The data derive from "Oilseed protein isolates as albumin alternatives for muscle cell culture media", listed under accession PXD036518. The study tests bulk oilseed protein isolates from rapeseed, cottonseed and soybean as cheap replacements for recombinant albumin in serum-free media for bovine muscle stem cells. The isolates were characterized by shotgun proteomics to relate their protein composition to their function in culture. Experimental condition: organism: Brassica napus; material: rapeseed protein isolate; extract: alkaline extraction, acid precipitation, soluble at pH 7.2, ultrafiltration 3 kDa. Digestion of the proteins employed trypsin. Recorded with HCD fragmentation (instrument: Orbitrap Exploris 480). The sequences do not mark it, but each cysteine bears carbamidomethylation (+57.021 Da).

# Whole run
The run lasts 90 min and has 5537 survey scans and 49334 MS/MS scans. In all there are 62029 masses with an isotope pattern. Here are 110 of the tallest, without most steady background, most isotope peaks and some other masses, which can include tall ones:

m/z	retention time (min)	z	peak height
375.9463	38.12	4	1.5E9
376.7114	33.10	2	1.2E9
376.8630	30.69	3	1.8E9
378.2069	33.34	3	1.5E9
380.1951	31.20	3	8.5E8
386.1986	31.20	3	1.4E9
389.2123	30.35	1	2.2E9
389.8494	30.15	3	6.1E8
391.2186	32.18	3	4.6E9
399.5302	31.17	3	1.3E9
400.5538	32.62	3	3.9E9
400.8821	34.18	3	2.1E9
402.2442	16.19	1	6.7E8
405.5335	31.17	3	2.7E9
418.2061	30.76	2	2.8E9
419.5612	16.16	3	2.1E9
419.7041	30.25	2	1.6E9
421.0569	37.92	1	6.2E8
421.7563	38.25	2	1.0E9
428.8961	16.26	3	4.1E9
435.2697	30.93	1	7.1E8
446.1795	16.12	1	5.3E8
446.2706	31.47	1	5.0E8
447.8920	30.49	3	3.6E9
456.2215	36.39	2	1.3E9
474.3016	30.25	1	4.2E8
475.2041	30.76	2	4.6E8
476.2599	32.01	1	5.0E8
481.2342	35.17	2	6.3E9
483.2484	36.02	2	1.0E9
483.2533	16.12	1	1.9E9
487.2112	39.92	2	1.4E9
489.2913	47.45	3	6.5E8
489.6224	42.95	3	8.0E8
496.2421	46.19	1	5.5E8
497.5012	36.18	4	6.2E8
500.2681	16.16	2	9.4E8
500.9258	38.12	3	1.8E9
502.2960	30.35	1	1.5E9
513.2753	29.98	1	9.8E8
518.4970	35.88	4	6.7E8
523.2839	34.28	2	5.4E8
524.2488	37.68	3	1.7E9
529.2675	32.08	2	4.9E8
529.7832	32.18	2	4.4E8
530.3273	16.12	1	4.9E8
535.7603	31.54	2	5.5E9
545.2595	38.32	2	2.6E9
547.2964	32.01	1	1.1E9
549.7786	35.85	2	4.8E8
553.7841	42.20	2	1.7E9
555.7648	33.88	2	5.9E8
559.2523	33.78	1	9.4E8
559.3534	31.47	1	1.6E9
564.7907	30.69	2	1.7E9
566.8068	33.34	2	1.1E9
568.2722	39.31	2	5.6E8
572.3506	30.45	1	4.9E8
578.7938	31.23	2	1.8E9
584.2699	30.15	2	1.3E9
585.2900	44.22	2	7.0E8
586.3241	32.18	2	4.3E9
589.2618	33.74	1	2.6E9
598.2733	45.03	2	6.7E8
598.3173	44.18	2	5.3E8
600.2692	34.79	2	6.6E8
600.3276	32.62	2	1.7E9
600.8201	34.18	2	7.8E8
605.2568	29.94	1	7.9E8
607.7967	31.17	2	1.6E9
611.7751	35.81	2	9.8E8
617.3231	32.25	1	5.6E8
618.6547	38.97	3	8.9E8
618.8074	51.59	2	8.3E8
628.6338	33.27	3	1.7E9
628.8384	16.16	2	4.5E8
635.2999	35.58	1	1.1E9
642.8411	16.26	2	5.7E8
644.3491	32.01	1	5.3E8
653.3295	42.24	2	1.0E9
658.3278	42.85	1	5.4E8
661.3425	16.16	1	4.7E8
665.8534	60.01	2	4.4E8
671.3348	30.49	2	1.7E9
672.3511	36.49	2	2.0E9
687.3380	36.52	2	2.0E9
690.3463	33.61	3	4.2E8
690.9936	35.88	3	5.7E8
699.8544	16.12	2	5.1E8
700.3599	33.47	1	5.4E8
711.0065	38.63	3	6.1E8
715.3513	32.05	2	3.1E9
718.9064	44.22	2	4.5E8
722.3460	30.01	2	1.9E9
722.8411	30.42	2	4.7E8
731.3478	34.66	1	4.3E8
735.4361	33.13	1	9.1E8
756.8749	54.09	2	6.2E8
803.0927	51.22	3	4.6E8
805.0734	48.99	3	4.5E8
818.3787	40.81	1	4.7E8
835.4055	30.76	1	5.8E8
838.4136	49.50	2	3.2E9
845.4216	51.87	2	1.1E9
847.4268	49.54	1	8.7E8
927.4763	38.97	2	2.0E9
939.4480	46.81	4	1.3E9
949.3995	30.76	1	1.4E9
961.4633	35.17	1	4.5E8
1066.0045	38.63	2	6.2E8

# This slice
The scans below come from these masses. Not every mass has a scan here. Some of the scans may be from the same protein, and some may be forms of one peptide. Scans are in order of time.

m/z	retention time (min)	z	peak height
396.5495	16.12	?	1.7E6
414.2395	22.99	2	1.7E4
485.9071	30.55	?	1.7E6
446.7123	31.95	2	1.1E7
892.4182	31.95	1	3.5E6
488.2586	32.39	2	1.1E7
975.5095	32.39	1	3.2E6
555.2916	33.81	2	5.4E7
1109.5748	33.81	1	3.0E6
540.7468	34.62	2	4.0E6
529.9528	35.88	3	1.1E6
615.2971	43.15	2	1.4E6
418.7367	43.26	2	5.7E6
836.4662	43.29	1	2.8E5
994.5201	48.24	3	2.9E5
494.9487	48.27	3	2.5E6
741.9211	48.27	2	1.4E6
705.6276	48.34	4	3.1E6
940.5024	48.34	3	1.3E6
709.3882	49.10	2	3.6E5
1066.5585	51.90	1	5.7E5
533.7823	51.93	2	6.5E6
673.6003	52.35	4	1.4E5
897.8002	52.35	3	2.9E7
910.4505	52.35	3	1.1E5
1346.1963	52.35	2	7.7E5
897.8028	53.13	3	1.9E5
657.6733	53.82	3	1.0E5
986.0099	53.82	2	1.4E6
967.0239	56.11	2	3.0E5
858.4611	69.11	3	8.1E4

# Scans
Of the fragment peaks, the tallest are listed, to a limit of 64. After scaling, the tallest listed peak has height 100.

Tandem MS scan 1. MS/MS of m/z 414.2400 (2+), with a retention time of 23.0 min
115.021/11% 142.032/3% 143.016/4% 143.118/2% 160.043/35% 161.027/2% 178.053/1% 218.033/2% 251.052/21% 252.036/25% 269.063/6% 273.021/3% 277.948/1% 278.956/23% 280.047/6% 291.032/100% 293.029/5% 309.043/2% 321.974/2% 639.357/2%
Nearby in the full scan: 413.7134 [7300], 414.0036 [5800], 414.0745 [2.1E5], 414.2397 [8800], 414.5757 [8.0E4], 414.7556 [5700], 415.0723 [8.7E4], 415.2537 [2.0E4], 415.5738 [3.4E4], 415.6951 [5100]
Marked peaks: none made
Candidate sequences: no reliable match

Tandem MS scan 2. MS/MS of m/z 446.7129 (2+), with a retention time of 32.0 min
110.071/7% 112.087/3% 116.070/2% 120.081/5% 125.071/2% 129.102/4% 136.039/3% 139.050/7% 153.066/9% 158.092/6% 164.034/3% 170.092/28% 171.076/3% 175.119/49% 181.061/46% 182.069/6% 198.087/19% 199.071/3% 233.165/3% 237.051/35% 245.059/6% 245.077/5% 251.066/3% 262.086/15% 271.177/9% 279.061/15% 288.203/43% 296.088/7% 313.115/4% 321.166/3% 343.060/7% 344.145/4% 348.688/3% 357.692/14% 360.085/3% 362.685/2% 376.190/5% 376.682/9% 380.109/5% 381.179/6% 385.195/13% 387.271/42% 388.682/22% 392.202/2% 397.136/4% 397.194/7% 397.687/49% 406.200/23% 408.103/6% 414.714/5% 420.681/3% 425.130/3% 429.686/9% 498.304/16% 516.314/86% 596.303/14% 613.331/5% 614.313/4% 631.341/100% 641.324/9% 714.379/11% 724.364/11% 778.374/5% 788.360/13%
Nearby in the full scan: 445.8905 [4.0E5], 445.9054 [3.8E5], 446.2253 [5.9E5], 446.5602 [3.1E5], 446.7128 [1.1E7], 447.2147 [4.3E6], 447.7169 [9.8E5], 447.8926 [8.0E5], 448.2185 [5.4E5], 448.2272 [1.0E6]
Marked peaks: 112.087 (immonium R-NH3), 158.092 (y1-NH3), 175.119 (y1), 198.087 (b2-CH4SO), 245.059 (b2-NH3), 245.077 (internal-DE), 262.086 (b2), 271.177 (y2-NH3), 288.203 (y2), 313.115 (b3-CH4SO), 344.145 (internal-DEV), 360.085 (b3-NH3), 381.179 (y6-NH3(2+)), 387.271 (y3), 414.714 (precursor-CH4SO(2+)), 498.304 (y4-H2O), 516.314 (y4), 613.331 (y5-H2O), 614.313 (y5-NH3), 631.341 (y5), 714.379 (y6-CH4SO), 778.374 (y6)
Candidate sequences:
1) NM(ox)DEVLR [confident, 99%]
Source protein: Peroxiredoxin (DARMORV10_C05P35800.1, A0A816L1W2)

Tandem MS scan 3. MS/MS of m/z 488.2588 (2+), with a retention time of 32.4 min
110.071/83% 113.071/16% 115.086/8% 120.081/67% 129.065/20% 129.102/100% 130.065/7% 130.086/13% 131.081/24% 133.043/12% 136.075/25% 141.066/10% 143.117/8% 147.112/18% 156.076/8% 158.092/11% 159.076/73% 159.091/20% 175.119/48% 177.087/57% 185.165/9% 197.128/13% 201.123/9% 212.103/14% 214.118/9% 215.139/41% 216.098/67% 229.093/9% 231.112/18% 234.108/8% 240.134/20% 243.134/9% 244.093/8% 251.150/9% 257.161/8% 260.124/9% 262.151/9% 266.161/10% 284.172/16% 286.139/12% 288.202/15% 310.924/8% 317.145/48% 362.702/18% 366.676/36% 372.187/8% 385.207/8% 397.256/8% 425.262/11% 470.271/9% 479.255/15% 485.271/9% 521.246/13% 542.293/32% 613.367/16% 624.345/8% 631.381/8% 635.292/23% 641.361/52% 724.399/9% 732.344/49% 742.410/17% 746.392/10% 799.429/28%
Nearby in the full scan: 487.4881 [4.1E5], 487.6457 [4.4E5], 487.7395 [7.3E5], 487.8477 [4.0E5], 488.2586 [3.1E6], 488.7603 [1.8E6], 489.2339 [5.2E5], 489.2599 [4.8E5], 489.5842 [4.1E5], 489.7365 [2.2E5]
Marked peaks: 159.076 (y2-H2O), 177.087 (y2), 216.098 (y3-H2O), 234.108 (y3), 240.134 (b2-NH3), 257.161 (b2), 260.124 (internal-TGT), 286.139 (internal-DLG), 317.145 (y4-H2O), 362.702 (b7-H2O(2+)), 372.187 (b3), 385.207 (internal-DLGV), 479.255 (precursor-H2O(2+)), 485.271 (b4), 542.293 (b5), 613.367 (a6), 641.361 (b6), 724.399 (b7-H2O), 742.410 (b7), 799.429 (b8)
Candidate sequences:
1) KQDLGVTGTG [confident, 99%]
Source protein: Seed maturation protein PM41 (PM41, Q9SWB2, Glycine max)

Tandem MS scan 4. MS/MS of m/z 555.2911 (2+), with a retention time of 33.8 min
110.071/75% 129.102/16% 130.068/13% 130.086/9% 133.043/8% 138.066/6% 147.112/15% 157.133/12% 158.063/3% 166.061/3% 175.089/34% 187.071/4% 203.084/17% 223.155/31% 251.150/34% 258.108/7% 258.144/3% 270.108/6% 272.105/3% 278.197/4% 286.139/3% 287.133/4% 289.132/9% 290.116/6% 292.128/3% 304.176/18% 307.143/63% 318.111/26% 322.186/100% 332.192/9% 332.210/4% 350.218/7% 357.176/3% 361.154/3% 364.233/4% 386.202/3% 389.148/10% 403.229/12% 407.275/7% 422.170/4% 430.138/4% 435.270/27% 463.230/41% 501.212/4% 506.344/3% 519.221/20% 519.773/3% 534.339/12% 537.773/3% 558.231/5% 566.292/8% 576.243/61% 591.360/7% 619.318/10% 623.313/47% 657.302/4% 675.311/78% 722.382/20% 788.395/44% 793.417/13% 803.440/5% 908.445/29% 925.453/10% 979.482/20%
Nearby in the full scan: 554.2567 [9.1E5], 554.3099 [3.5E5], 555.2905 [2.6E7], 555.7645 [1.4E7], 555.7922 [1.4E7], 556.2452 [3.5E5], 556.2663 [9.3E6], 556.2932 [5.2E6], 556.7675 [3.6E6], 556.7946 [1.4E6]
Marked peaks: 110.071 (immonium H), 129.102 (y1-H2O), 130.086 (y1-NH3), 133.043 (immonium C(cam)), 147.112 (y1), 157.133 (a2), 223.155 (internal-LH-CO), 251.150 (internal-LH), 270.108 (internal-GPD), 289.132 (y2-H2O), 290.116 (y2-NH3), 304.176 (b3-H2O), 307.143 (y2), 322.186 (b3), 350.218 (internal-HIV), 364.233 (internal-LHI), 407.275 (a4), 422.170 (y3), 430.138 (internal-GPDC), 435.270 (b4), 463.230 (y8(2+)), 501.212 (y4-H2O), 506.344 (a5), 519.221 (y4), 519.773 (y9(2+)), 534.339 (b5), 558.231 (y5-H2O), 576.243 (y5), 591.360 (b6), 657.302 (y6-H2O), 675.311 (y6), 788.395 (y7), 803.440 (b8), 925.453 (y8)
Candidate sequences:
1) ALHIVGPDCK [confident, 99%]
Source protein: Peroxiredoxin (DARMORV10_C05P35800.1, A0A816L1W2)
Probable co-eluting peptide: MADAVGYAGQK [z=2] - 203.084 (b2), 318.111 (b3), 332.192 (y3), 389.148 (b4), 403.229 (y4), 566.292 (y5), 623.313 (y6), 722.382 (y7), 793.417 (y8), 908.445 (y9), 979.482 (y10)

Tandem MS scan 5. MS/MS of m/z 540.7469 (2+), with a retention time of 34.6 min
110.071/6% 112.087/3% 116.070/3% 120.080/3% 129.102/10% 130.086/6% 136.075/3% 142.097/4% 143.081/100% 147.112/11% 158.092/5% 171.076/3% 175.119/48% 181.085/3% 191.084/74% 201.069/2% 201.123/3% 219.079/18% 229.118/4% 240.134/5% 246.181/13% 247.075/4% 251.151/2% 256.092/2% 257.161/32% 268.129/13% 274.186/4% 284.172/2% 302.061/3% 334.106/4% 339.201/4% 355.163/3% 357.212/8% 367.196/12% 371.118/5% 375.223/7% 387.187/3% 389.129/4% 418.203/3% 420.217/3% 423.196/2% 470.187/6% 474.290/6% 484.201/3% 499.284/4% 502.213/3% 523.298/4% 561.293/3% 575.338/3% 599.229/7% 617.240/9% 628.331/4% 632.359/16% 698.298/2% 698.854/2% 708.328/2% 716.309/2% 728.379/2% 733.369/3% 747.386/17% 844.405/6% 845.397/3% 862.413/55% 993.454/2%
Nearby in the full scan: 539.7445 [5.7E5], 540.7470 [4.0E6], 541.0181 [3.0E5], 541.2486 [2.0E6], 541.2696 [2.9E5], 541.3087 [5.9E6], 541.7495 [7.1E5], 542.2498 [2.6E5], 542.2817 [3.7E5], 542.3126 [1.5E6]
Marked peaks: 129.102 (y1-H2O), 130.086 (y1-NH3), 147.112 (y1), 191.084 (a2), 201.069 (b2-H2O), 201.123 (internal-TV), 219.079 (b2), 229.118 (internal-VE), 246.181 (y2), 247.075 (internal-MD), 334.106 (b3), 357.212 (y3-H2O), 375.223 (y3), 387.187 (internal-GTVE), 389.129 (internal-DDGT), 423.196 (y8-NH3(2+)), 474.290 (y4), 575.338 (y5), 632.359 (y6), 747.386 (y7), 844.405 (y8-H2O), 862.413 (y8), 993.454 (y9)
Candidate sequences:
1) SMDDGTVEVK [confident, 99%]
Source protein: MD-2-related lipid-recognition domain-containing protein (HID58_026145, A0ABQ8CN28)

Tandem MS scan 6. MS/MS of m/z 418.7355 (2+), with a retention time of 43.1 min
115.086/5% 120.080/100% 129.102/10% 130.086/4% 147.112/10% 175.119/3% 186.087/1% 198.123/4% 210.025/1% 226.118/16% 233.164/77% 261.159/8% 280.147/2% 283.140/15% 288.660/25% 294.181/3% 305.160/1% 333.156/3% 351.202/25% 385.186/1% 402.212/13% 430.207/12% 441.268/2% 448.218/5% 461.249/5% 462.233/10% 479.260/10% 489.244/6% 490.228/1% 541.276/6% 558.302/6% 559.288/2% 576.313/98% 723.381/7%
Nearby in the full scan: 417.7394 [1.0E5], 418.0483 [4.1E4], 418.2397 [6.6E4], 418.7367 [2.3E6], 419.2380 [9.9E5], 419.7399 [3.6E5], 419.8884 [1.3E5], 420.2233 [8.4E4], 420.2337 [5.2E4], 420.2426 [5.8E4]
Marked peaks: 120.080 (immonium F), 129.102 (y1-H2O), 130.086 (y1-NH3), 147.112 (y1), 186.087 (internal-QG), 198.123 (internal-PQ-CO), 226.118 (internal-PQ), 233.164 (a2), 261.159 (b2), 280.147 (y5-NH3(2+)), 283.140 (internal-PQG), 288.660 (y5(2+)), 294.181 (y2), 333.156 (internal-QGF), 351.202 (y3), 430.207 (internal-FPQG), 461.249 (y4-H2O), 462.233 (y4-NH3), 479.260 (y4), 559.288 (y5-NH3), 576.313 (y5), 723.381 (y6)
Candidate sequences:
1) LFPQGFK [confident, 99%]
Source protein: Peroxiredoxin (DARMORV10_C05P35800.1, A0A816L1W2)

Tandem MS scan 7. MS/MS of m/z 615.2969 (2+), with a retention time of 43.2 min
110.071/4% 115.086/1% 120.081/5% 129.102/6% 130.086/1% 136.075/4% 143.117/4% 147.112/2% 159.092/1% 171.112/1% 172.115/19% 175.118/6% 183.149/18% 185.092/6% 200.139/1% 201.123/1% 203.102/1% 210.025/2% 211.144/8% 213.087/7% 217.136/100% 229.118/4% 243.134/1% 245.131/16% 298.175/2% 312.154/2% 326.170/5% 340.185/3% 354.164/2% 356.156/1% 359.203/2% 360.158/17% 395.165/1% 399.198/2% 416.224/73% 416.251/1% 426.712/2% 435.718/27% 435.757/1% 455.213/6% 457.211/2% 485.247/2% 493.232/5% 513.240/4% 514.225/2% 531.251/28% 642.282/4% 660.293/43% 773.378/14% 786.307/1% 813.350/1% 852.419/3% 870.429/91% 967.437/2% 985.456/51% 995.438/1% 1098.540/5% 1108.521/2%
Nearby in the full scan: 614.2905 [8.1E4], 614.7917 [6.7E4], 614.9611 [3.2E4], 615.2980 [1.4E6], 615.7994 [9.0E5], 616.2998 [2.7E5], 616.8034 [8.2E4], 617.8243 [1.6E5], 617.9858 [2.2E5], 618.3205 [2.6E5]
Marked peaks: 175.118 (y1), 183.149 (internal-PI-CO), 185.092 (internal-PS), 201.123 (internal-ID-CO), 211.144 (internal-PI), 213.087 (internal-DP), 217.136 (a2), 229.118 (internal-ID), 243.134 (internal-IE), 245.131 (b2), 326.170 (internal-IDP), 340.185 (internal-PIE), 359.203 (y3), 360.158 (b3), 399.198 (y4-NH3), 416.224 (y4), 426.712 (y8-H2O(2+)), 435.718 (y8(2+)), 455.213 (internal-DPIE), 457.211 (b4), 493.232 (y9(2+)), 513.240 (y5-H2O), 514.225 (y5-NH3), 531.251 (y5), 642.282 (y6-H2O), 660.293 (y6), 773.378 (y7), 852.419 (y8-H2O), 870.429 (y8), 967.437 (y9-H2O), 985.456 (y9), 1098.540 (y10)
Candidate sequences:
1) MIDPIEN(deam)GPSR [confident, 99%]
Source protein: Peroxiredoxin (DARMORV10_C05P35800.1, A0A816L1W2)

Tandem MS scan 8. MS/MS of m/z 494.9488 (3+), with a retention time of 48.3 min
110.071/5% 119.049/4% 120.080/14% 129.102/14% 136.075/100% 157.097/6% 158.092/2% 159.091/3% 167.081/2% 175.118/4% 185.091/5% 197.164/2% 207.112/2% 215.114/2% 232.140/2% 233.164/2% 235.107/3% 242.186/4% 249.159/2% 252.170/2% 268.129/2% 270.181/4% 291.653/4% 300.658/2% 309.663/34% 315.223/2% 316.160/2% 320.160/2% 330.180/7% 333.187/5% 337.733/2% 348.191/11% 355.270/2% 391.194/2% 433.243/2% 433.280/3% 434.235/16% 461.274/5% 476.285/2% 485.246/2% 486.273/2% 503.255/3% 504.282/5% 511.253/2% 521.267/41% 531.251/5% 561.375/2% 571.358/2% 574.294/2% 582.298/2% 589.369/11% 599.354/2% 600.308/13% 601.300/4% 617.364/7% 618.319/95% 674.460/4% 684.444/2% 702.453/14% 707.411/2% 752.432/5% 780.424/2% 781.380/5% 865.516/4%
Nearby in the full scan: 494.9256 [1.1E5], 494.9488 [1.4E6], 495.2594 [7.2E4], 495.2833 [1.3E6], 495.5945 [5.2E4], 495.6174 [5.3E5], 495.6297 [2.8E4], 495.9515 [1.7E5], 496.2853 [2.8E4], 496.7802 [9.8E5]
Marked peaks: 120.080 (immonium F), 136.075 (immonium Y), 157.097 (internal-PS-CO), 158.092 (y1-NH3), 167.081 (internal-PS-H2O), 175.118 (y1), 185.091 (internal-PS), 207.112 (internal-SF-CO), 215.114 (y2-NH3), 232.140 (y2), 235.107 (internal-SF), 242.186 (b2), 300.658 (y6-H2O(2+)), 309.663 (y6(2+)), 316.160 (y3-NH3), 330.180 (internal-LSF-H2O), 333.187 (y3), 348.191 (internal-LSF), 355.270 (b3), 391.194 (y7(2+)), 434.235 (y4), 461.274 (internal-LSFL), 476.285 (internal-KLSF), 503.255 (y5-H2O), 511.253 (internal-SFLY), 521.267 (y5), 561.375 (a5), 571.358 (b5-H2O), 589.369 (b5), 600.308 (y6-H2O), 618.319 (y6), 674.460 (a6), 684.444 (b6-H2O), 702.453 (b6), 781.380 (y7), 865.516 (b7)
Candidate sequences:
1) IKLSFLYPSTTGR [confident, 98%]
Source protein: Peroxiredoxin (DARMORV10_C05P35800.1, A0A816L1W2)

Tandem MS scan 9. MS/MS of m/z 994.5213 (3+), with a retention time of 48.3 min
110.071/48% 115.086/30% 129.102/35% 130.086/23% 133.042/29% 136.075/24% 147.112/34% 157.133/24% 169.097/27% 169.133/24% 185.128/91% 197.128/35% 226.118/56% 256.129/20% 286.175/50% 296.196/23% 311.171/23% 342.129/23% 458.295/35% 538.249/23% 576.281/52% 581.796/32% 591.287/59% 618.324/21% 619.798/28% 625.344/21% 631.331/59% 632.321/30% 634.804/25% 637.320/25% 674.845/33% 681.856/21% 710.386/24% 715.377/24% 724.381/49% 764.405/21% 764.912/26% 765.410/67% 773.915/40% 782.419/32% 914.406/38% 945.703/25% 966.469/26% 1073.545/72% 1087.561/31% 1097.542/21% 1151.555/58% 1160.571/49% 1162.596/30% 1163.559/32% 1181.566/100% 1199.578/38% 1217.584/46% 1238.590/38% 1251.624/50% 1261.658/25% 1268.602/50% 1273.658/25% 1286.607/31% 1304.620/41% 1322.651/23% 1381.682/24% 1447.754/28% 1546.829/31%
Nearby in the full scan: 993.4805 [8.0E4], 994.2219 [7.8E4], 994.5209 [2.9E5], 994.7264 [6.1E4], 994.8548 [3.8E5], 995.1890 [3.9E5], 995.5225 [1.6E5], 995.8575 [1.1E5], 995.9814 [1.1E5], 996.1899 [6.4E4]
Marked peaks: none made
Candidate sequences: unknown

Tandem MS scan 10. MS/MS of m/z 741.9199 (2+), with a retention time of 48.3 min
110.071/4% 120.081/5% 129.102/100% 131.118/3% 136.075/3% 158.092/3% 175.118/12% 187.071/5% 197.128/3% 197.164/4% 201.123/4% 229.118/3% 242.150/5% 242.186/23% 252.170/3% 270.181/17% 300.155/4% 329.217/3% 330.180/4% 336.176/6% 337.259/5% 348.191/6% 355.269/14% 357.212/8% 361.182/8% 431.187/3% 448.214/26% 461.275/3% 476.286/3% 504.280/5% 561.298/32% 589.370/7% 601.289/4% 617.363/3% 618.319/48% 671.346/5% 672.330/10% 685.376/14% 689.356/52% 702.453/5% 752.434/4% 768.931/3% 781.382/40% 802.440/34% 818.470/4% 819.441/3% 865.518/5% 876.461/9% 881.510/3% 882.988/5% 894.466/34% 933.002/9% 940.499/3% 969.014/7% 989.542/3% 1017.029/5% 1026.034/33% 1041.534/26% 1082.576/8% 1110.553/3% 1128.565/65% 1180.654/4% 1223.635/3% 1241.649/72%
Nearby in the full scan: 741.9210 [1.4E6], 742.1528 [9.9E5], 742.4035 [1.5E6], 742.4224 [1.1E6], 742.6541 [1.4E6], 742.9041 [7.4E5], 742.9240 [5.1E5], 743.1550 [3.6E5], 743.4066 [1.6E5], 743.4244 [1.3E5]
Same neutral mass as scan 8, at another charge and at about the same time. Shared peaks include scan 8's b2, b3, b5, b6, b7, y1, y6 and y7.
Marked peaks: 120.081 (immonium F), 136.075 (immonium Y), 158.092 (y1-NH3), 175.118 (y1), 201.123 (internal-LS), 242.186 (b2), 329.217 (internal-KLS), 330.180 (internal-LSF-H2O), 337.259 (b3-H2O), 348.191 (internal-LSF), 355.269 (b3), 461.275 (internal-LSFL), 476.286 (internal-KLSF), 589.370 (b5), 601.289 (y6-NH3), 618.319 (y6), 685.376 (y12(2+)), 702.453 (b6), 781.382 (y7), 865.518 (b7), 876.461 (y8-H2O), 894.466 (y8), 1041.534 (y9), 1110.553 (y10-H2O), 1128.565 (y10), 1223.635 (y11-H2O), 1241.649 (y11)
Candidate sequences:
1) IKLSFLYPSTTGR [confident, 99%]
Source protein: Peroxiredoxin (DARMORV10_C05P35800.1, A0A816L1W2)

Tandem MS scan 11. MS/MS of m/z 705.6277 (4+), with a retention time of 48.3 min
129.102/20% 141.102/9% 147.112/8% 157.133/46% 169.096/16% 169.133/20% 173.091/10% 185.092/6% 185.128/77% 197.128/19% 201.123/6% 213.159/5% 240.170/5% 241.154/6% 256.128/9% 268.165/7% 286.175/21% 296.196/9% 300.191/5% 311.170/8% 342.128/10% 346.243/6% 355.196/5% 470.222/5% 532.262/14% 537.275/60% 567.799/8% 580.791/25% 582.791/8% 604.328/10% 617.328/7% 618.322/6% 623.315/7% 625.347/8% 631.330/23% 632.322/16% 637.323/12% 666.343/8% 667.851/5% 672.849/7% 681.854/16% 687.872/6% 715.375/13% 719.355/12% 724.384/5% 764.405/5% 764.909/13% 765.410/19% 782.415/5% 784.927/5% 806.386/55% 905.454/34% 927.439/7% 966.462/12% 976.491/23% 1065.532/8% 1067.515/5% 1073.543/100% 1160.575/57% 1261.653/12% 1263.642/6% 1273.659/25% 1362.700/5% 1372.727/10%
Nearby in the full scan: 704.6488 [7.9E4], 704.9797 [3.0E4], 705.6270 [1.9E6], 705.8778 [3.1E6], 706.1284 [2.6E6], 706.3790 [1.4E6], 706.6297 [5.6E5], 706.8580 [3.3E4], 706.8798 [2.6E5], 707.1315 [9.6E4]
Marked peaks: 129.102 (y1-H2O), 141.102 (internal-PA-CO), 147.112 (y1), 157.133 (a2), 169.096 (internal-PA), 169.133 (internal-PV-CO), 173.091 (internal-AT), 185.092 (internal-SP), 185.128 (b2), 197.128 (internal-PV), 201.123 (internal-IS), 213.159 (internal-VI), 256.128 (internal-SPA), 268.165 (b3-H2O), 286.175 (b3), 296.196 (internal-PVV), 300.191 (internal-VIS), 311.170 (internal-PVN), 342.128 (internal-PDE), 346.243 (y3), 355.196 (internal-SPAV), 470.222 (internal-KPDE), 537.275 (y10(2+)), 580.791 (y11(2+)), 604.328 (y5), 625.347 (internal-PVNWK), 715.375 (b13-H2O(2+)), 719.355 (y6), 724.384 (b13(2+)), 764.405 (b7-H2O), 764.909 (b14-H2O(2+)), 765.410 (b14-H2O(2+) isotope), 782.415 (b7), 784.927 (y15(2+)), 806.386 (y7), 905.454 (y8), 976.491 (y9), 1073.543 (y10), 1160.575 (y11), 1273.659 (y12), 1372.727 (y13)
Candidate sequences:
1) IATPVNWKPDEPVVISPAVSDEEAKK [confident, 99%]
Source protein: Peroxiredoxin (DARMORV10_C05P35800.1, A0A816L1W2)

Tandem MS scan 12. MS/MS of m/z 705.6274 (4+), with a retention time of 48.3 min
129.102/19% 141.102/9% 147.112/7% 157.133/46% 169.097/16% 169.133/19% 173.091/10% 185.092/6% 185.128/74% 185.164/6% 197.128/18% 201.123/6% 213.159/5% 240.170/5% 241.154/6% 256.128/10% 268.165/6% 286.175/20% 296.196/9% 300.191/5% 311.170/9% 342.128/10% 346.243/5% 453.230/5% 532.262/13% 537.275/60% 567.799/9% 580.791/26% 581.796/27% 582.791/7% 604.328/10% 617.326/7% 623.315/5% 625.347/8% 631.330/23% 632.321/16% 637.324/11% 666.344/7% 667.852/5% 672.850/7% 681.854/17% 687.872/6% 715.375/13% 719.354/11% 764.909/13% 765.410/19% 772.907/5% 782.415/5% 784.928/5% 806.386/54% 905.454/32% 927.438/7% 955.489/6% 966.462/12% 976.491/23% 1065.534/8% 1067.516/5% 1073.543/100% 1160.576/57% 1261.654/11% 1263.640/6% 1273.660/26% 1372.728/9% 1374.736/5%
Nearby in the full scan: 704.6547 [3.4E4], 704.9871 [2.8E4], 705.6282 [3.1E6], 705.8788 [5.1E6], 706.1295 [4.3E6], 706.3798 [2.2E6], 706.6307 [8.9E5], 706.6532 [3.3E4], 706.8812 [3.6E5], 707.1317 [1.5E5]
Same precursor as scan 11 and at about the same time. The peaks in common include that scan's y9, y10, y10(2+), y11, y11(2+), y12, y13 and y15(2+).
Marked peaks: 129.102 (y1-H2O), 141.102 (internal-PA-CO), 147.112 (y1), 157.133 (a2), 169.097 (internal-PA), 169.133 (internal-PV-CO), 173.091 (internal-AT), 185.092 (internal-SP), 185.128 (b2), 185.164 (internal-VI-CO), 197.128 (internal-PV), 201.123 (internal-IS), 213.159 (internal-VI), 256.128 (internal-SPA), 268.165 (b3-H2O), 286.175 (b3), 296.196 (internal-PVV), 300.191 (internal-VIS), 311.170 (internal-PVN), 342.128 (internal-PDE), 346.243 (y3), 453.230 (y8(2+)), 537.275 (y10(2+)), 580.791 (y11(2+)), 604.328 (y5), 625.347 (internal-PVNWK), 715.375 (b13-H2O(2+)), 719.354 (y6), 764.909 (b14-H2O(2+)), 765.410 (b14-H2O(2+) isotope), 782.415 (b7), 784.928 (y15(2+)), 806.386 (y7), 905.454 (y8), 955.489 (y18(2+)), 976.491 (y9), 1073.543 (y10), 1160.576 (y11), 1273.660 (y12), 1372.728 (y13)
Candidate sequences:
1) IATPVNWKPDEPVVISPAVSDEEAKK [confident, 99%]
Source protein: Peroxiredoxin (DARMORV10_C05P35800.1, A0A816L1W2)

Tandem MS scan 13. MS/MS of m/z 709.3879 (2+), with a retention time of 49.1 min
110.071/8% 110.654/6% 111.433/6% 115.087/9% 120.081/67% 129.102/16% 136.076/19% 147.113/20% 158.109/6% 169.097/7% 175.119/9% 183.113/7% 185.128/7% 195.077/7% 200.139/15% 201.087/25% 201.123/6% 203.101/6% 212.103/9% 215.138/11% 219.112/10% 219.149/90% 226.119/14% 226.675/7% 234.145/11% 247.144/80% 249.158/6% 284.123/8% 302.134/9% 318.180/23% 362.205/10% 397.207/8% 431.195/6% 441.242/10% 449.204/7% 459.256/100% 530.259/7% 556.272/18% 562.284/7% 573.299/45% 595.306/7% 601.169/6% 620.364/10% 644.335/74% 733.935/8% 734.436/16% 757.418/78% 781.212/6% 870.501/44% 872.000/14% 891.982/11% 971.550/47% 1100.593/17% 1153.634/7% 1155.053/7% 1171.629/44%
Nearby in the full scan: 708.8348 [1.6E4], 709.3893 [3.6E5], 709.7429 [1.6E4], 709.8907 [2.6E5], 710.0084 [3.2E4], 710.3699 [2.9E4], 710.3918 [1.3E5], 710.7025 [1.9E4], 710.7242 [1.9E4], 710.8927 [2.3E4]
Marked peaks: 120.081 (immonium F), 129.102 (y1-H2O), 147.113 (y1), 185.128 (internal-LA), 201.087 (internal-AE), 212.103 (internal-NP), 215.138 (internal-TL), 219.112 (internal-FA), 219.149 (a2), 226.119 (internal-PGA), 234.145 (y2), 247.144 (b2), 284.123 (internal-AET-H2O), 302.134 (internal-AET), 318.180 (b3), 362.205 (y4), 441.242 (y5-H2O), 449.204 (internal-FAET), 459.256 (y5), 530.259 (b5-H2O), 556.272 (y6-NH3), 573.299 (y6), 644.335 (y7), 757.418 (y8), 870.501 (y9), 971.550 (y10), 1100.593 (y11), 1171.629 (y12)
Candidate sequences:
1) VFAETLLANPGASK [confident, 99%]
Source protein: BnaA10g09880D protein (BnaA10g09880D, A0A078FW18)

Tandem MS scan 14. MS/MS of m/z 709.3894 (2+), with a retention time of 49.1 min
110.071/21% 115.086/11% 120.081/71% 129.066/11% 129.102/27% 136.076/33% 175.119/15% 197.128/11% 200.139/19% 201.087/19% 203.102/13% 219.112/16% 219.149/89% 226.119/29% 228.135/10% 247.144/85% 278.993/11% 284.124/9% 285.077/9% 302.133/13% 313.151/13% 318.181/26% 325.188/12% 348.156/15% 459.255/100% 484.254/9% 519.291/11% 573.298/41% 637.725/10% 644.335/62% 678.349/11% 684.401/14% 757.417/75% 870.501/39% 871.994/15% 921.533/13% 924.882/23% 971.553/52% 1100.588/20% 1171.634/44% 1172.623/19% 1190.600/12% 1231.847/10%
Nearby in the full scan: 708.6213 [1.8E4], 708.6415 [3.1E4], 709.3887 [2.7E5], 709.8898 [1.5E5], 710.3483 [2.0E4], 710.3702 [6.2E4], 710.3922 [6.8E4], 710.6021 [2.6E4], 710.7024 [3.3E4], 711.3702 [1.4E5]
The same precursor as scan 13 and at about the same time. Recurring here: scan 13's y5, y6, y7, y8, y9, y10, y11 and y12.
Marked peaks: 120.081 (immonium F), 129.066 (internal-GA), 129.102 (y1-H2O), 201.087 (internal-AE), 219.112 (internal-FA), 219.149 (a2), 226.119 (internal-PGA), 247.144 (b2), 284.124 (internal-AET-H2O), 302.133 (internal-AET), 313.151 (internal-PGAS), 318.181 (b3), 348.156 (internal-FAE), 459.255 (y5), 573.298 (y6), 644.335 (y7), 757.417 (y8), 870.501 (y9), 971.553 (y10), 1100.588 (y11), 1171.634 (y12)
Candidate sequences:
1) VFAETLLANPGASK [confident, 99%]
Source protein: BnaA10g09880D protein (BnaA10g09880D, A0A078FW18)

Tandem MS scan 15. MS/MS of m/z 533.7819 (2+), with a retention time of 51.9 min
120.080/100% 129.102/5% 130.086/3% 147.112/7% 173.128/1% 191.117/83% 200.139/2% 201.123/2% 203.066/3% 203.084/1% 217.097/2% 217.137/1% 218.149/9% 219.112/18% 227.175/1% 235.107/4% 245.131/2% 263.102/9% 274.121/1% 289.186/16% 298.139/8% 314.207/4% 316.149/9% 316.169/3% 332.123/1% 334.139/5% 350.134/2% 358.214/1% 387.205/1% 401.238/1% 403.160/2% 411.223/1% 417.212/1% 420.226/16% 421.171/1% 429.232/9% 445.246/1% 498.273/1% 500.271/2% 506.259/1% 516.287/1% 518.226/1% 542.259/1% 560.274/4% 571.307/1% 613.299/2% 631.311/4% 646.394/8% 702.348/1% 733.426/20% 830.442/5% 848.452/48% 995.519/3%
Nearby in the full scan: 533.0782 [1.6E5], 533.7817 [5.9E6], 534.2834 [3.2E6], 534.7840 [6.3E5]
Marked peaks: 120.080 (immonium F), 129.102 (y1-H2O), 130.086 (y1-NH3), 147.112 (y1), 191.117 (a2), 200.139 (y2-H2O), 201.123 (y2-NH3), 203.066 (internal-DS), 203.084 (internal-MA), 217.137 (internal-LM-CO), 218.149 (y2), 219.112 (b2), 227.175 (internal-LL), 235.107 (internal-FD-CO), 245.131 (internal-LM), 263.102 (internal-FD), 274.121 (internal-MAA), 289.186 (y3), 298.139 (internal-DSL-H2O), 314.207 (internal-SLL), 316.149 (internal-DSL), 316.169 (internal-LMA), 332.123 (internal-FDS-H2O), 334.139 (b3), 350.134 (internal-FDS), 358.214 (y7-H2O(2+)), 387.205 (internal-LMAA), 403.160 (b4-H2O), 420.226 (y4), 421.171 (b4), 429.232 (internal-DSLL), 445.246 (internal-SLLM), 516.287 (y5-NH3), 646.394 (y6), 733.426 (y7), 830.442 (y8-H2O), 848.452 (y8), 995.519 (y9)
Candidate sequences:
1) AFDSLLMAAK [confident, 99%]
Source protein: Peroxiredoxin (DARMORV10_C05P35800.1, A0A816L1W2)

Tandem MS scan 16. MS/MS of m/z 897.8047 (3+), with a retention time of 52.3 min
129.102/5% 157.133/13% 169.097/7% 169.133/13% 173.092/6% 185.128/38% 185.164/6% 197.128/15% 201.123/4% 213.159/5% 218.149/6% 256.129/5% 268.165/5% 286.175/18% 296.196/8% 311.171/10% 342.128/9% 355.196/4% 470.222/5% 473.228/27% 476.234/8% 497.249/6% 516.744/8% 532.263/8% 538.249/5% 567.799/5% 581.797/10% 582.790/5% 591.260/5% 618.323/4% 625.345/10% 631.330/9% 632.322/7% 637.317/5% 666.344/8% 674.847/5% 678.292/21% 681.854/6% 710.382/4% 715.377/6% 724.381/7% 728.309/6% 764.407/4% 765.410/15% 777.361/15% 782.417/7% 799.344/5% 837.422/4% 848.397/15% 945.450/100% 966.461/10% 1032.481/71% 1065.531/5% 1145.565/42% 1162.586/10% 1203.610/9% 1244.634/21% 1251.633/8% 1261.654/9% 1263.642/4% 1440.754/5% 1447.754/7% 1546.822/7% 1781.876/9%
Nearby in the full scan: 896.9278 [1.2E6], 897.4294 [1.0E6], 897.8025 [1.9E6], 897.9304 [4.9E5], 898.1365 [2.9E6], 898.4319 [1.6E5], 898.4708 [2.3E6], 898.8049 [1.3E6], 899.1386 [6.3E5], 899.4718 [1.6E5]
Against scan 12, this peptide measures about 128.09 Da lighter. The peaks in common include scan 12's b2, b3 and b7. Moved by the same mass: scan 12's y3 to 218.149 (y2 here), y5 to 476.234 (y4 here), y6 to 591.260 (y5 here), y7 to 678.292 (y6 here), y8 to 777.361 (y7 here).
Marked peaks: 129.102 (y1-H2O), 157.133 (a2), 169.097 (internal-PA), 169.133 (internal-PV-CO), 173.092 (internal-AT), 185.128 (b2), 185.164 (internal-VI-CO), 197.128 (internal-PV), 201.123 (y2-NH3), 213.159 (internal-VI), 218.149 (y2), 256.129 (internal-SPA), 268.165 (b3-H2O), 286.175 (b3), 296.196 (internal-PVV), 311.171 (internal-PVN), 342.128 (internal-PDE), 355.196 (internal-SPAV), 470.222 (internal-KPDE), 473.228 (y9(2+)), 476.234 (y4), 497.249 (internal-PVNW), 516.744 (y10(2+)), 538.249 (internal-PDEPV), 591.260 (y5), 625.345 (internal-PVNWK), 637.317 (internal-PDEPVV), 674.847 (b12(2+)), 678.292 (y6), 715.377 (b13-H2O(2+)), 724.381 (b13(2+)), 764.407 (b7-H2O), 777.361 (y7), 782.417 (b7), 848.397 (y8), 945.450 (y9), 1032.481 (y10), 1145.565 (y11), 1203.610 (y22(2+)), 1244.634 (y12), 1251.633 (b11), 1440.754 (y14), 1447.754 (b13), 1546.822 (b14), 1781.876 (y17)
Candidate sequences:
1) IATPVNWKPDEPVVISPAVSDEEAK [fairly confident, 90%]
Source protein: Peroxiredoxin (DARMORV10_C05P35800.1, A0A816L1W2)

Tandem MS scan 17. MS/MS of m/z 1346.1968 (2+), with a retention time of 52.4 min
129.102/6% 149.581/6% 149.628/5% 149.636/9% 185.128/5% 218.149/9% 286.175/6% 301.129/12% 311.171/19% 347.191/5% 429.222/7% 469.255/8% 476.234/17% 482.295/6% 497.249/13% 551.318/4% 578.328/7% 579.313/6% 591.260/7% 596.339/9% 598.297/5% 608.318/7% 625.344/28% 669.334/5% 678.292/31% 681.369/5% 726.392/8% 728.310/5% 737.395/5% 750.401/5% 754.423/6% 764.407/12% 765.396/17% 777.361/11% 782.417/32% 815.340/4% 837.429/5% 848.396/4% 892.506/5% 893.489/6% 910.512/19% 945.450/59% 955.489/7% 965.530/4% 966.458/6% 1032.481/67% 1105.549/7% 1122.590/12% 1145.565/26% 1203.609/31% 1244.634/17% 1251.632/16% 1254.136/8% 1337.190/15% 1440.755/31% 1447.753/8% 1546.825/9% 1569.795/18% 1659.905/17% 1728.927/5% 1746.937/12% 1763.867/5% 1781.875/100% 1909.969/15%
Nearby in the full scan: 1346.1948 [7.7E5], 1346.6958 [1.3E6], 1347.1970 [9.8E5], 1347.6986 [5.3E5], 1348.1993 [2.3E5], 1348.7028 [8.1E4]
The same neutral mass as scan 16, in a different charge state and at about the same time. Shared peaks include scan 16's y8, y9, y10, y11, y12, y14, y17 and y22(2+).
Marked peaks: 129.102 (y1-H2O), 185.128 (b2), 218.149 (y2), 286.175 (b3), 301.129 (internal-NW), 311.171 (internal-PVN), 347.191 (y3), 429.222 (internal-NWK), 476.234 (y4), 482.295 (b5), 497.249 (internal-PVNW), 578.328 (b6-H2O), 579.313 (b6-NH3), 591.260 (y5), 596.339 (b6), 625.344 (internal-PVNWK), 678.292 (y6), 754.423 (a7), 764.407 (b7-H2O), 765.396 (b7-NH3), 777.361 (y7), 782.417 (b7), 848.396 (y8), 892.506 (b8-H2O), 893.489 (b8-NH3), 910.512 (b8), 945.450 (y9), 955.489 (y18(2+)), 1032.481 (y10), 1105.549 (y20(2+)), 1122.590 (b10), 1145.565 (y11), 1203.609 (y22(2+)), 1244.634 (y12), 1251.632 (b11), 1254.136 (y23(2+)), 1337.190 (precursor-H2O(2+)), 1440.755 (y14), 1447.753 (b13), 1546.825 (b14), 1569.795 (y15), 1659.905 (b15), 1728.927 (b16-H2O), 1746.937 (b16), 1763.867 (y17-H2O), 1781.875 (y17), 1909.969 (y18)
Candidate sequences:
1) IATPVNWKPDEPVVISPAVSDEEAK [confident, 99%]
Source protein: Peroxiredoxin (DARMORV10_C05P35800.1, A0A816L1W2)

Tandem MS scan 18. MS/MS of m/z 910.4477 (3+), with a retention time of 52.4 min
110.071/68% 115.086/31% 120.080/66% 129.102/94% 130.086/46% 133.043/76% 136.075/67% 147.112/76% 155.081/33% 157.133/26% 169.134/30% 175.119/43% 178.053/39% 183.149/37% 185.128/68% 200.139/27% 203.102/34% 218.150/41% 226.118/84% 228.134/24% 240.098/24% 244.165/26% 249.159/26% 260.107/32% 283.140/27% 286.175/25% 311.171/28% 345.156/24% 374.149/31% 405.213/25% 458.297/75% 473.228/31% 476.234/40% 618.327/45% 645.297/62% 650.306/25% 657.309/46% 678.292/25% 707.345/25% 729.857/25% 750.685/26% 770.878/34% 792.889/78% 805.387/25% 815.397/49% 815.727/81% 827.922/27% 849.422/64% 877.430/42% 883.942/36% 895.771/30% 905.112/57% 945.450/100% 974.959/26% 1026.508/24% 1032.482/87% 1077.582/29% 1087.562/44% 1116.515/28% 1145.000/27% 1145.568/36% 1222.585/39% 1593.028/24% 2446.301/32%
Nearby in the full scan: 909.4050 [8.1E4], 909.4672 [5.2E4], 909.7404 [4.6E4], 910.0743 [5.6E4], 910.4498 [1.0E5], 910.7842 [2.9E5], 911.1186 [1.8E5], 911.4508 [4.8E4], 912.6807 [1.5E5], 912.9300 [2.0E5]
Marked peaks: 129.102 (y1-H2O), 130.086 (y1-NH3), 147.112 (y1), 157.133 (a2), 185.128 (b2), 200.139 (y2-H2O), 218.150 (y2), 286.175 (b3), 311.171 (internal-PVN), 473.228 (y9(2+)), 476.234 (y4), 645.297 (b11(2+)), 678.292 (y6), 792.889 (b14(2+)), 883.942 (b16-H2O(2+)), 945.450 (y9), 1032.482 (y10), 1145.568 (y11), 1222.585 (y22(2+))
Candidate sequences:
1) IATPVNWKPDEPVVISPAVSDEEAK plus a calcium ion in place of two protons (+37.947 Da), site not determined [tentative, 40%]
Source protein: Peroxiredoxin (DARMORV10_C05P35800.1, A0A816L1W2), if the peptide is right

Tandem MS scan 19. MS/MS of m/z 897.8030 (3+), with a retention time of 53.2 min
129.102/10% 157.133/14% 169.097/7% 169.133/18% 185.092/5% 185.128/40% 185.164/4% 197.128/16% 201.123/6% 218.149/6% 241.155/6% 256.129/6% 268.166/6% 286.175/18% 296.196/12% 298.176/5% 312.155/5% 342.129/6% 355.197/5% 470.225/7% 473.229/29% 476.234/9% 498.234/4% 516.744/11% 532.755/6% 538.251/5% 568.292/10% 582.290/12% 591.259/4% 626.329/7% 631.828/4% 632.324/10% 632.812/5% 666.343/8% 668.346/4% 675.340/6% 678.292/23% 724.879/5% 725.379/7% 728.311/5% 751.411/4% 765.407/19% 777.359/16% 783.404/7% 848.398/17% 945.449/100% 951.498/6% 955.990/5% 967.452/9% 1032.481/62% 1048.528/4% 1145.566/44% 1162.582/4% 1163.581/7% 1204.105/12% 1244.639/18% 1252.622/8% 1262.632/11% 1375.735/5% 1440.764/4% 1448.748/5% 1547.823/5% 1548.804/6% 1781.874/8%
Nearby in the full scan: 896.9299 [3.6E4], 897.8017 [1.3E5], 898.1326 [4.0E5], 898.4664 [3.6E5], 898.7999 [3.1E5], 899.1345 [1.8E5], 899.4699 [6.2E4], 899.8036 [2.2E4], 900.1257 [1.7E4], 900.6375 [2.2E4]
The same precursor as scan 16. The peaks in common include scan 16's y9, y9(2+), y10, y10(2+), y11, y12, y14 and y17.
Marked peaks: 129.102 (y1-H2O), 157.133 (a2), 169.097 (internal-PA), 169.133 (internal-PV-CO), 185.092 (internal-SP), 185.128 (b2), 197.128 (internal-PV), 201.123 (y2-NH3), 218.149 (y2), 256.129 (internal-SPA), 268.166 (b3-H2O), 286.175 (b3), 296.196 (internal-PVV), 298.176 (internal-TPV), 342.129 (internal-PDE), 355.197 (internal-SPAV), 470.225 (internal-KPDE), 473.229 (y9(2+)), 476.234 (y4), 516.744 (y10(2+)), 538.251 (internal-PDEPV), 591.259 (y5), 678.292 (y6), 777.359 (y7), 848.398 (y8), 945.449 (y9), 1032.481 (y10), 1048.528 (y19(2+)), 1145.566 (y11), 1244.639 (y12), 1440.764 (y14), 1781.874 (y17)
Candidate sequences:
1) IATPVNWKPDEPVVISPAVSDEEAK [confident, 99%]
Source protein: Peroxiredoxin (DARMORV10_C05P35800.1, A0A816L1W2)

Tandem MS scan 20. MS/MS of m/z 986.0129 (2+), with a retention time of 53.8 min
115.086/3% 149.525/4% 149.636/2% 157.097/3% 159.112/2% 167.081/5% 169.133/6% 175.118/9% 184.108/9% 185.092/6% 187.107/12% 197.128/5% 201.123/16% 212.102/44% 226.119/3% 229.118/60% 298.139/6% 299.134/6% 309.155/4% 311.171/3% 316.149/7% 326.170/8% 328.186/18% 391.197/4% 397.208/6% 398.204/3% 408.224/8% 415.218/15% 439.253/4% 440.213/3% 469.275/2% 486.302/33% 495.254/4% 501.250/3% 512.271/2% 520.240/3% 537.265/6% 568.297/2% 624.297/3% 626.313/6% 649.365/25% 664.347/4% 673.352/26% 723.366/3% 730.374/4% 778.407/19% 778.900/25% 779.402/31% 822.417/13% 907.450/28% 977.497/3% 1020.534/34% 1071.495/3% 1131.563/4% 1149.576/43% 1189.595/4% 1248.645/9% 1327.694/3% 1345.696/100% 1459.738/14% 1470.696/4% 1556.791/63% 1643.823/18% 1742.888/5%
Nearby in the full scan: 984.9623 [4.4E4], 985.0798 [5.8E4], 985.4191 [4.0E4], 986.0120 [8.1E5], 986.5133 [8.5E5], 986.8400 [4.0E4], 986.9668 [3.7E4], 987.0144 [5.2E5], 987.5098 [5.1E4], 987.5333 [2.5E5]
Marked peaks: 157.097 (internal-SP-CO), 159.112 (internal-VS-CO), 167.081 (internal-SP-H2O), 169.133 (internal-PV-CO), 175.118 (y1), 184.108 (internal-PN-CO), 185.092 (internal-SP), 187.107 (internal-VS), 197.128 (internal-PV), 201.123 (a2), 212.102 (internal-PN), 229.118 (b2), 298.139 (internal-EVS-H2O), 299.134 (internal-SPN), 309.155 (internal-PNP), 311.171 (internal-NPV), 316.149 (internal-EVS), 326.170 (internal-PVE), 328.186 (b3), 397.208 (b4-H2O), 398.204 (internal-VSPN), 408.224 (internal-PNPV), 415.218 (b4), 439.253 (internal-PVEL), 440.213 (internal-NPVE), 469.275 (y4-NH3), 486.302 (y4), 512.271 (b5), 537.265 (internal-PNPVE), 568.297 (internal-PVELE), 626.313 (b6), 649.365 (y5), 664.347 (y11-H2O(2+)), 673.352 (y11(2+)), 723.366 (b7), 730.374 (y12(2+)), 778.407 (y6), 778.900 (y13(2+)), 779.402 (y13(2+) isotope), 822.417 (y14(2+)), 907.450 (y7), 977.497 (precursor-NH3(2+)), 1020.534 (y8), 1131.563 (y9-H2O), 1149.576 (y9), 1248.645 (y10), 1327.694 (y11-H2O), 1345.696 (y11), 1459.738 (y12), 1556.791 (y13), 1643.823 (y14), 1742.888 (y15)
Candidate sequences:
1) VEVSPNPVELEEYPTIR [fairly confident, 90%]
Source protein: MD-2-related lipid-recognition domain-containing protein (HID58_026145, A0ABQ8CN28)

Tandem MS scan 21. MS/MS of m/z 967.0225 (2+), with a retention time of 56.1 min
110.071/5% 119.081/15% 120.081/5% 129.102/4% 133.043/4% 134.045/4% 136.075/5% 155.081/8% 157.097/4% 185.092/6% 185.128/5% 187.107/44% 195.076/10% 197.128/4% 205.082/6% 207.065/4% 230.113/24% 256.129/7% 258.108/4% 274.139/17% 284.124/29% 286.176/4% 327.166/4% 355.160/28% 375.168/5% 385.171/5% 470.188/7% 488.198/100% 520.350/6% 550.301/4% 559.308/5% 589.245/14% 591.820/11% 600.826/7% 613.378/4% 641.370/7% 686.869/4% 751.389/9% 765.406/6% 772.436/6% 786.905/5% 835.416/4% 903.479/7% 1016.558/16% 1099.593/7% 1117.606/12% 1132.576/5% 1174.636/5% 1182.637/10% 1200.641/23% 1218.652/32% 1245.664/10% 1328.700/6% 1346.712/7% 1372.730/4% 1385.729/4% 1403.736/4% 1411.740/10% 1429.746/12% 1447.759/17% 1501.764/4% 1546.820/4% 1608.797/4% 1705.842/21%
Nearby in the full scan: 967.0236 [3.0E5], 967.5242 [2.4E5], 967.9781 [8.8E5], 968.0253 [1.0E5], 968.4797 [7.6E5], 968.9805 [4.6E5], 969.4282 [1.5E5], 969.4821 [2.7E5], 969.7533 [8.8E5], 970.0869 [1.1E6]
Compared with scan 17, this peptide measures about 758.35 Da lighter. The peaks in common include scan 17's b2, b3, b13 and b14. Moved by the same mass: that scan's y9 to 187.107 (y2 here), y10 to 274.139 (y3 here).
Marked peaks: 185.128 (b2), 187.107 (y2), 256.129 (y3-H2O), 274.139 (y3), 286.176 (b3), 1429.746 (b13-H2O), 1447.759 (b13), 1546.820 (b14)
Candidate sequences:
1) IATPVNWKPDEPVVISPA [leaning, 80%]
Source protein: Peroxiredoxin (DARMORV10_C05P35800.1, A0A816L1W2), if the peptide is right

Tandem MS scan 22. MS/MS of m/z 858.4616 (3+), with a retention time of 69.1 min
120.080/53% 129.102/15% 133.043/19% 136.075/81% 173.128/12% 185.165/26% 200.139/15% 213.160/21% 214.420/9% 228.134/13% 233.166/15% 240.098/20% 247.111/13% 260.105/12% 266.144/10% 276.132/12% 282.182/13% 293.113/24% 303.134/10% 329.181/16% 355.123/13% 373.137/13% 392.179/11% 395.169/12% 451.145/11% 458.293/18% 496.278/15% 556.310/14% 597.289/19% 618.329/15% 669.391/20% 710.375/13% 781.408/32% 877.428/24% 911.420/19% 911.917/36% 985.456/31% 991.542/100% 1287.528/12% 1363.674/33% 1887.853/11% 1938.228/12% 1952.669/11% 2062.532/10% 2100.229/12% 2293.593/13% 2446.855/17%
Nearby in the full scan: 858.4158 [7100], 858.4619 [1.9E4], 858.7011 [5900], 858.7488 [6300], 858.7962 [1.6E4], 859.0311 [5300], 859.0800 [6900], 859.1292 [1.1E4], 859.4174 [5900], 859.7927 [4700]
Marked peaks: 129.102 (y1-H2O), 136.075 (immonium Y), 200.139 (a2), 228.134 (b2), 282.182 (internal-PLA), 329.181 (b3), 355.123 (internal-DEQ-H2O), 373.137 (internal-DEQ), 496.278 (y9(2+)), 556.310 (b5), 597.289 (y5), 669.391 (b6), 710.375 (y6), 781.408 (y7), 991.542 (y9), 1363.674 (y12)
Candidate sequences:
1) INTVQIVDTIIDEQPLAIYATDK [fairly confident, 90%]
Source protein: BnaA10g09880D protein (BnaA10g09880D, A0A078FW18)

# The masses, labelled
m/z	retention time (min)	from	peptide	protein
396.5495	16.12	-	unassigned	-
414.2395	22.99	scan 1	unassigned	-
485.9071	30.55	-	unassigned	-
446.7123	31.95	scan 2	NM(ox)DEVLR	Peroxiredoxin (A0A816L1W2)
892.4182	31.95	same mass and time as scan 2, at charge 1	NM(ox)DEVLR	Peroxiredoxin (A0A816L1W2)
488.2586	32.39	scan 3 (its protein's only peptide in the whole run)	KQDLGVTGTG	PM41 (rests on one peptide)
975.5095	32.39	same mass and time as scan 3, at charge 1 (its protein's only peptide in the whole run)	KQDLGVTGTG	PM41 (rests on one peptide)
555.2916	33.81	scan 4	ALHIVGPDCK	Peroxiredoxin (A0A816L1W2)
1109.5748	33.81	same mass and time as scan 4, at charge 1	ALHIVGPDCK	Peroxiredoxin (A0A816L1W2)
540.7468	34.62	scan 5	SMDDGTVEVK	MD-2-related lipid-recognition domain-containing protein (A0ABQ8CN28)
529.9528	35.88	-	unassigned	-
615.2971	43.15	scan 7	MIDPIEN(deam)GPSR	Peroxiredoxin (A0A816L1W2)
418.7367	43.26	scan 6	LFPQGFK	Peroxiredoxin (A0A816L1W2)
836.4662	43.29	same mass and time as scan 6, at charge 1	LFPQGFK	Peroxiredoxin (A0A816L1W2)
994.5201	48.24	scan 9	unassigned	-
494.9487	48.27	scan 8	IKLSFLYPSTTGR	Peroxiredoxin (A0A816L1W2)
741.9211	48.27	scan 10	IKLSFLYPSTTGR	Peroxiredoxin (A0A816L1W2)
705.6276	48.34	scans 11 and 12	IATPVNWKPDEPVVISPAVSDEEAKK	Peroxiredoxin (A0A816L1W2)
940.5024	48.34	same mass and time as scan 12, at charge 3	IATPVNWKPDEPVVISPAVSDEEAKK	Peroxiredoxin (A0A816L1W2)
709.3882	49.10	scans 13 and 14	VFAETLLANPGASK	BnaA10g09880D protein (A0A078FW18)
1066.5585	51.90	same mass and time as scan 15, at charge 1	AFDSLLMAAK	Peroxiredoxin (A0A816L1W2)
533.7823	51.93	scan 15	AFDSLLMAAK	Peroxiredoxin (A0A816L1W2)
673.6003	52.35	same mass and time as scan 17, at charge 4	IATPVNWKPDEPVVISPAVSDEEAK	Peroxiredoxin (A0A816L1W2)
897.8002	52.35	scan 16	IATPVNWKPDEPVVISPAVSDEEAK	Peroxiredoxin (A0A816L1W2)
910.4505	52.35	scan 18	IATPVNWKPDEPVVISPAVSDEEAK with a calcium ion in place of two protons (+37.947 Da) (unlocalised) (only a guess)	Peroxiredoxin (A0A816L1W2), if the peptide is right
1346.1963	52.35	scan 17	IATPVNWKPDEPVVISPAVSDEEAK	Peroxiredoxin (A0A816L1W2)
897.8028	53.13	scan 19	IATPVNWKPDEPVVISPAVSDEEAK	Peroxiredoxin (A0A816L1W2)
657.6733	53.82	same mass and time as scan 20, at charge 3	VEVSPNPVELEEYPTIR	MD-2-related lipid-recognition domain-containing protein (A0ABQ8CN28)
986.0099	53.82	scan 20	VEVSPNPVELEEYPTIR	MD-2-related lipid-recognition domain-containing protein (A0ABQ8CN28)
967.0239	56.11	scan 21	IATPVNWKPDEPVVISPA (uncertain)	Peroxiredoxin (A0A816L1W2), if the peptide is right
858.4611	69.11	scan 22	INTVQIVDTIIDEQPLAIYATDK	BnaA10g09880D protein (A0A078FW18)

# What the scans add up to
- Scans 2, 4, 6, 7, 8, 10, 11, 12, 15, 16, 17 and 19: 8 peptides of Peroxiredoxin (DARMORV10_C05P35800.1, A0A816L1W2). These scans cover residues 112-162 and 167-199 of its 216 residues. Scans 18 and 21 may belong here too.
- Scans 5 and 20: 2 peptides of MD-2-related lipid-recognition domain-containing protein (HID58_026145, A0ABQ8CN28). These scans cover residues 152-168 and 176-185 of its 273 residues.
- Scans 13, 14 and 22: 2 peptides of BnaA10g09880D protein (BnaA10g09880D, A0A078FW18). These scans cover residues 201-214 and 302-324 of its 426 residues.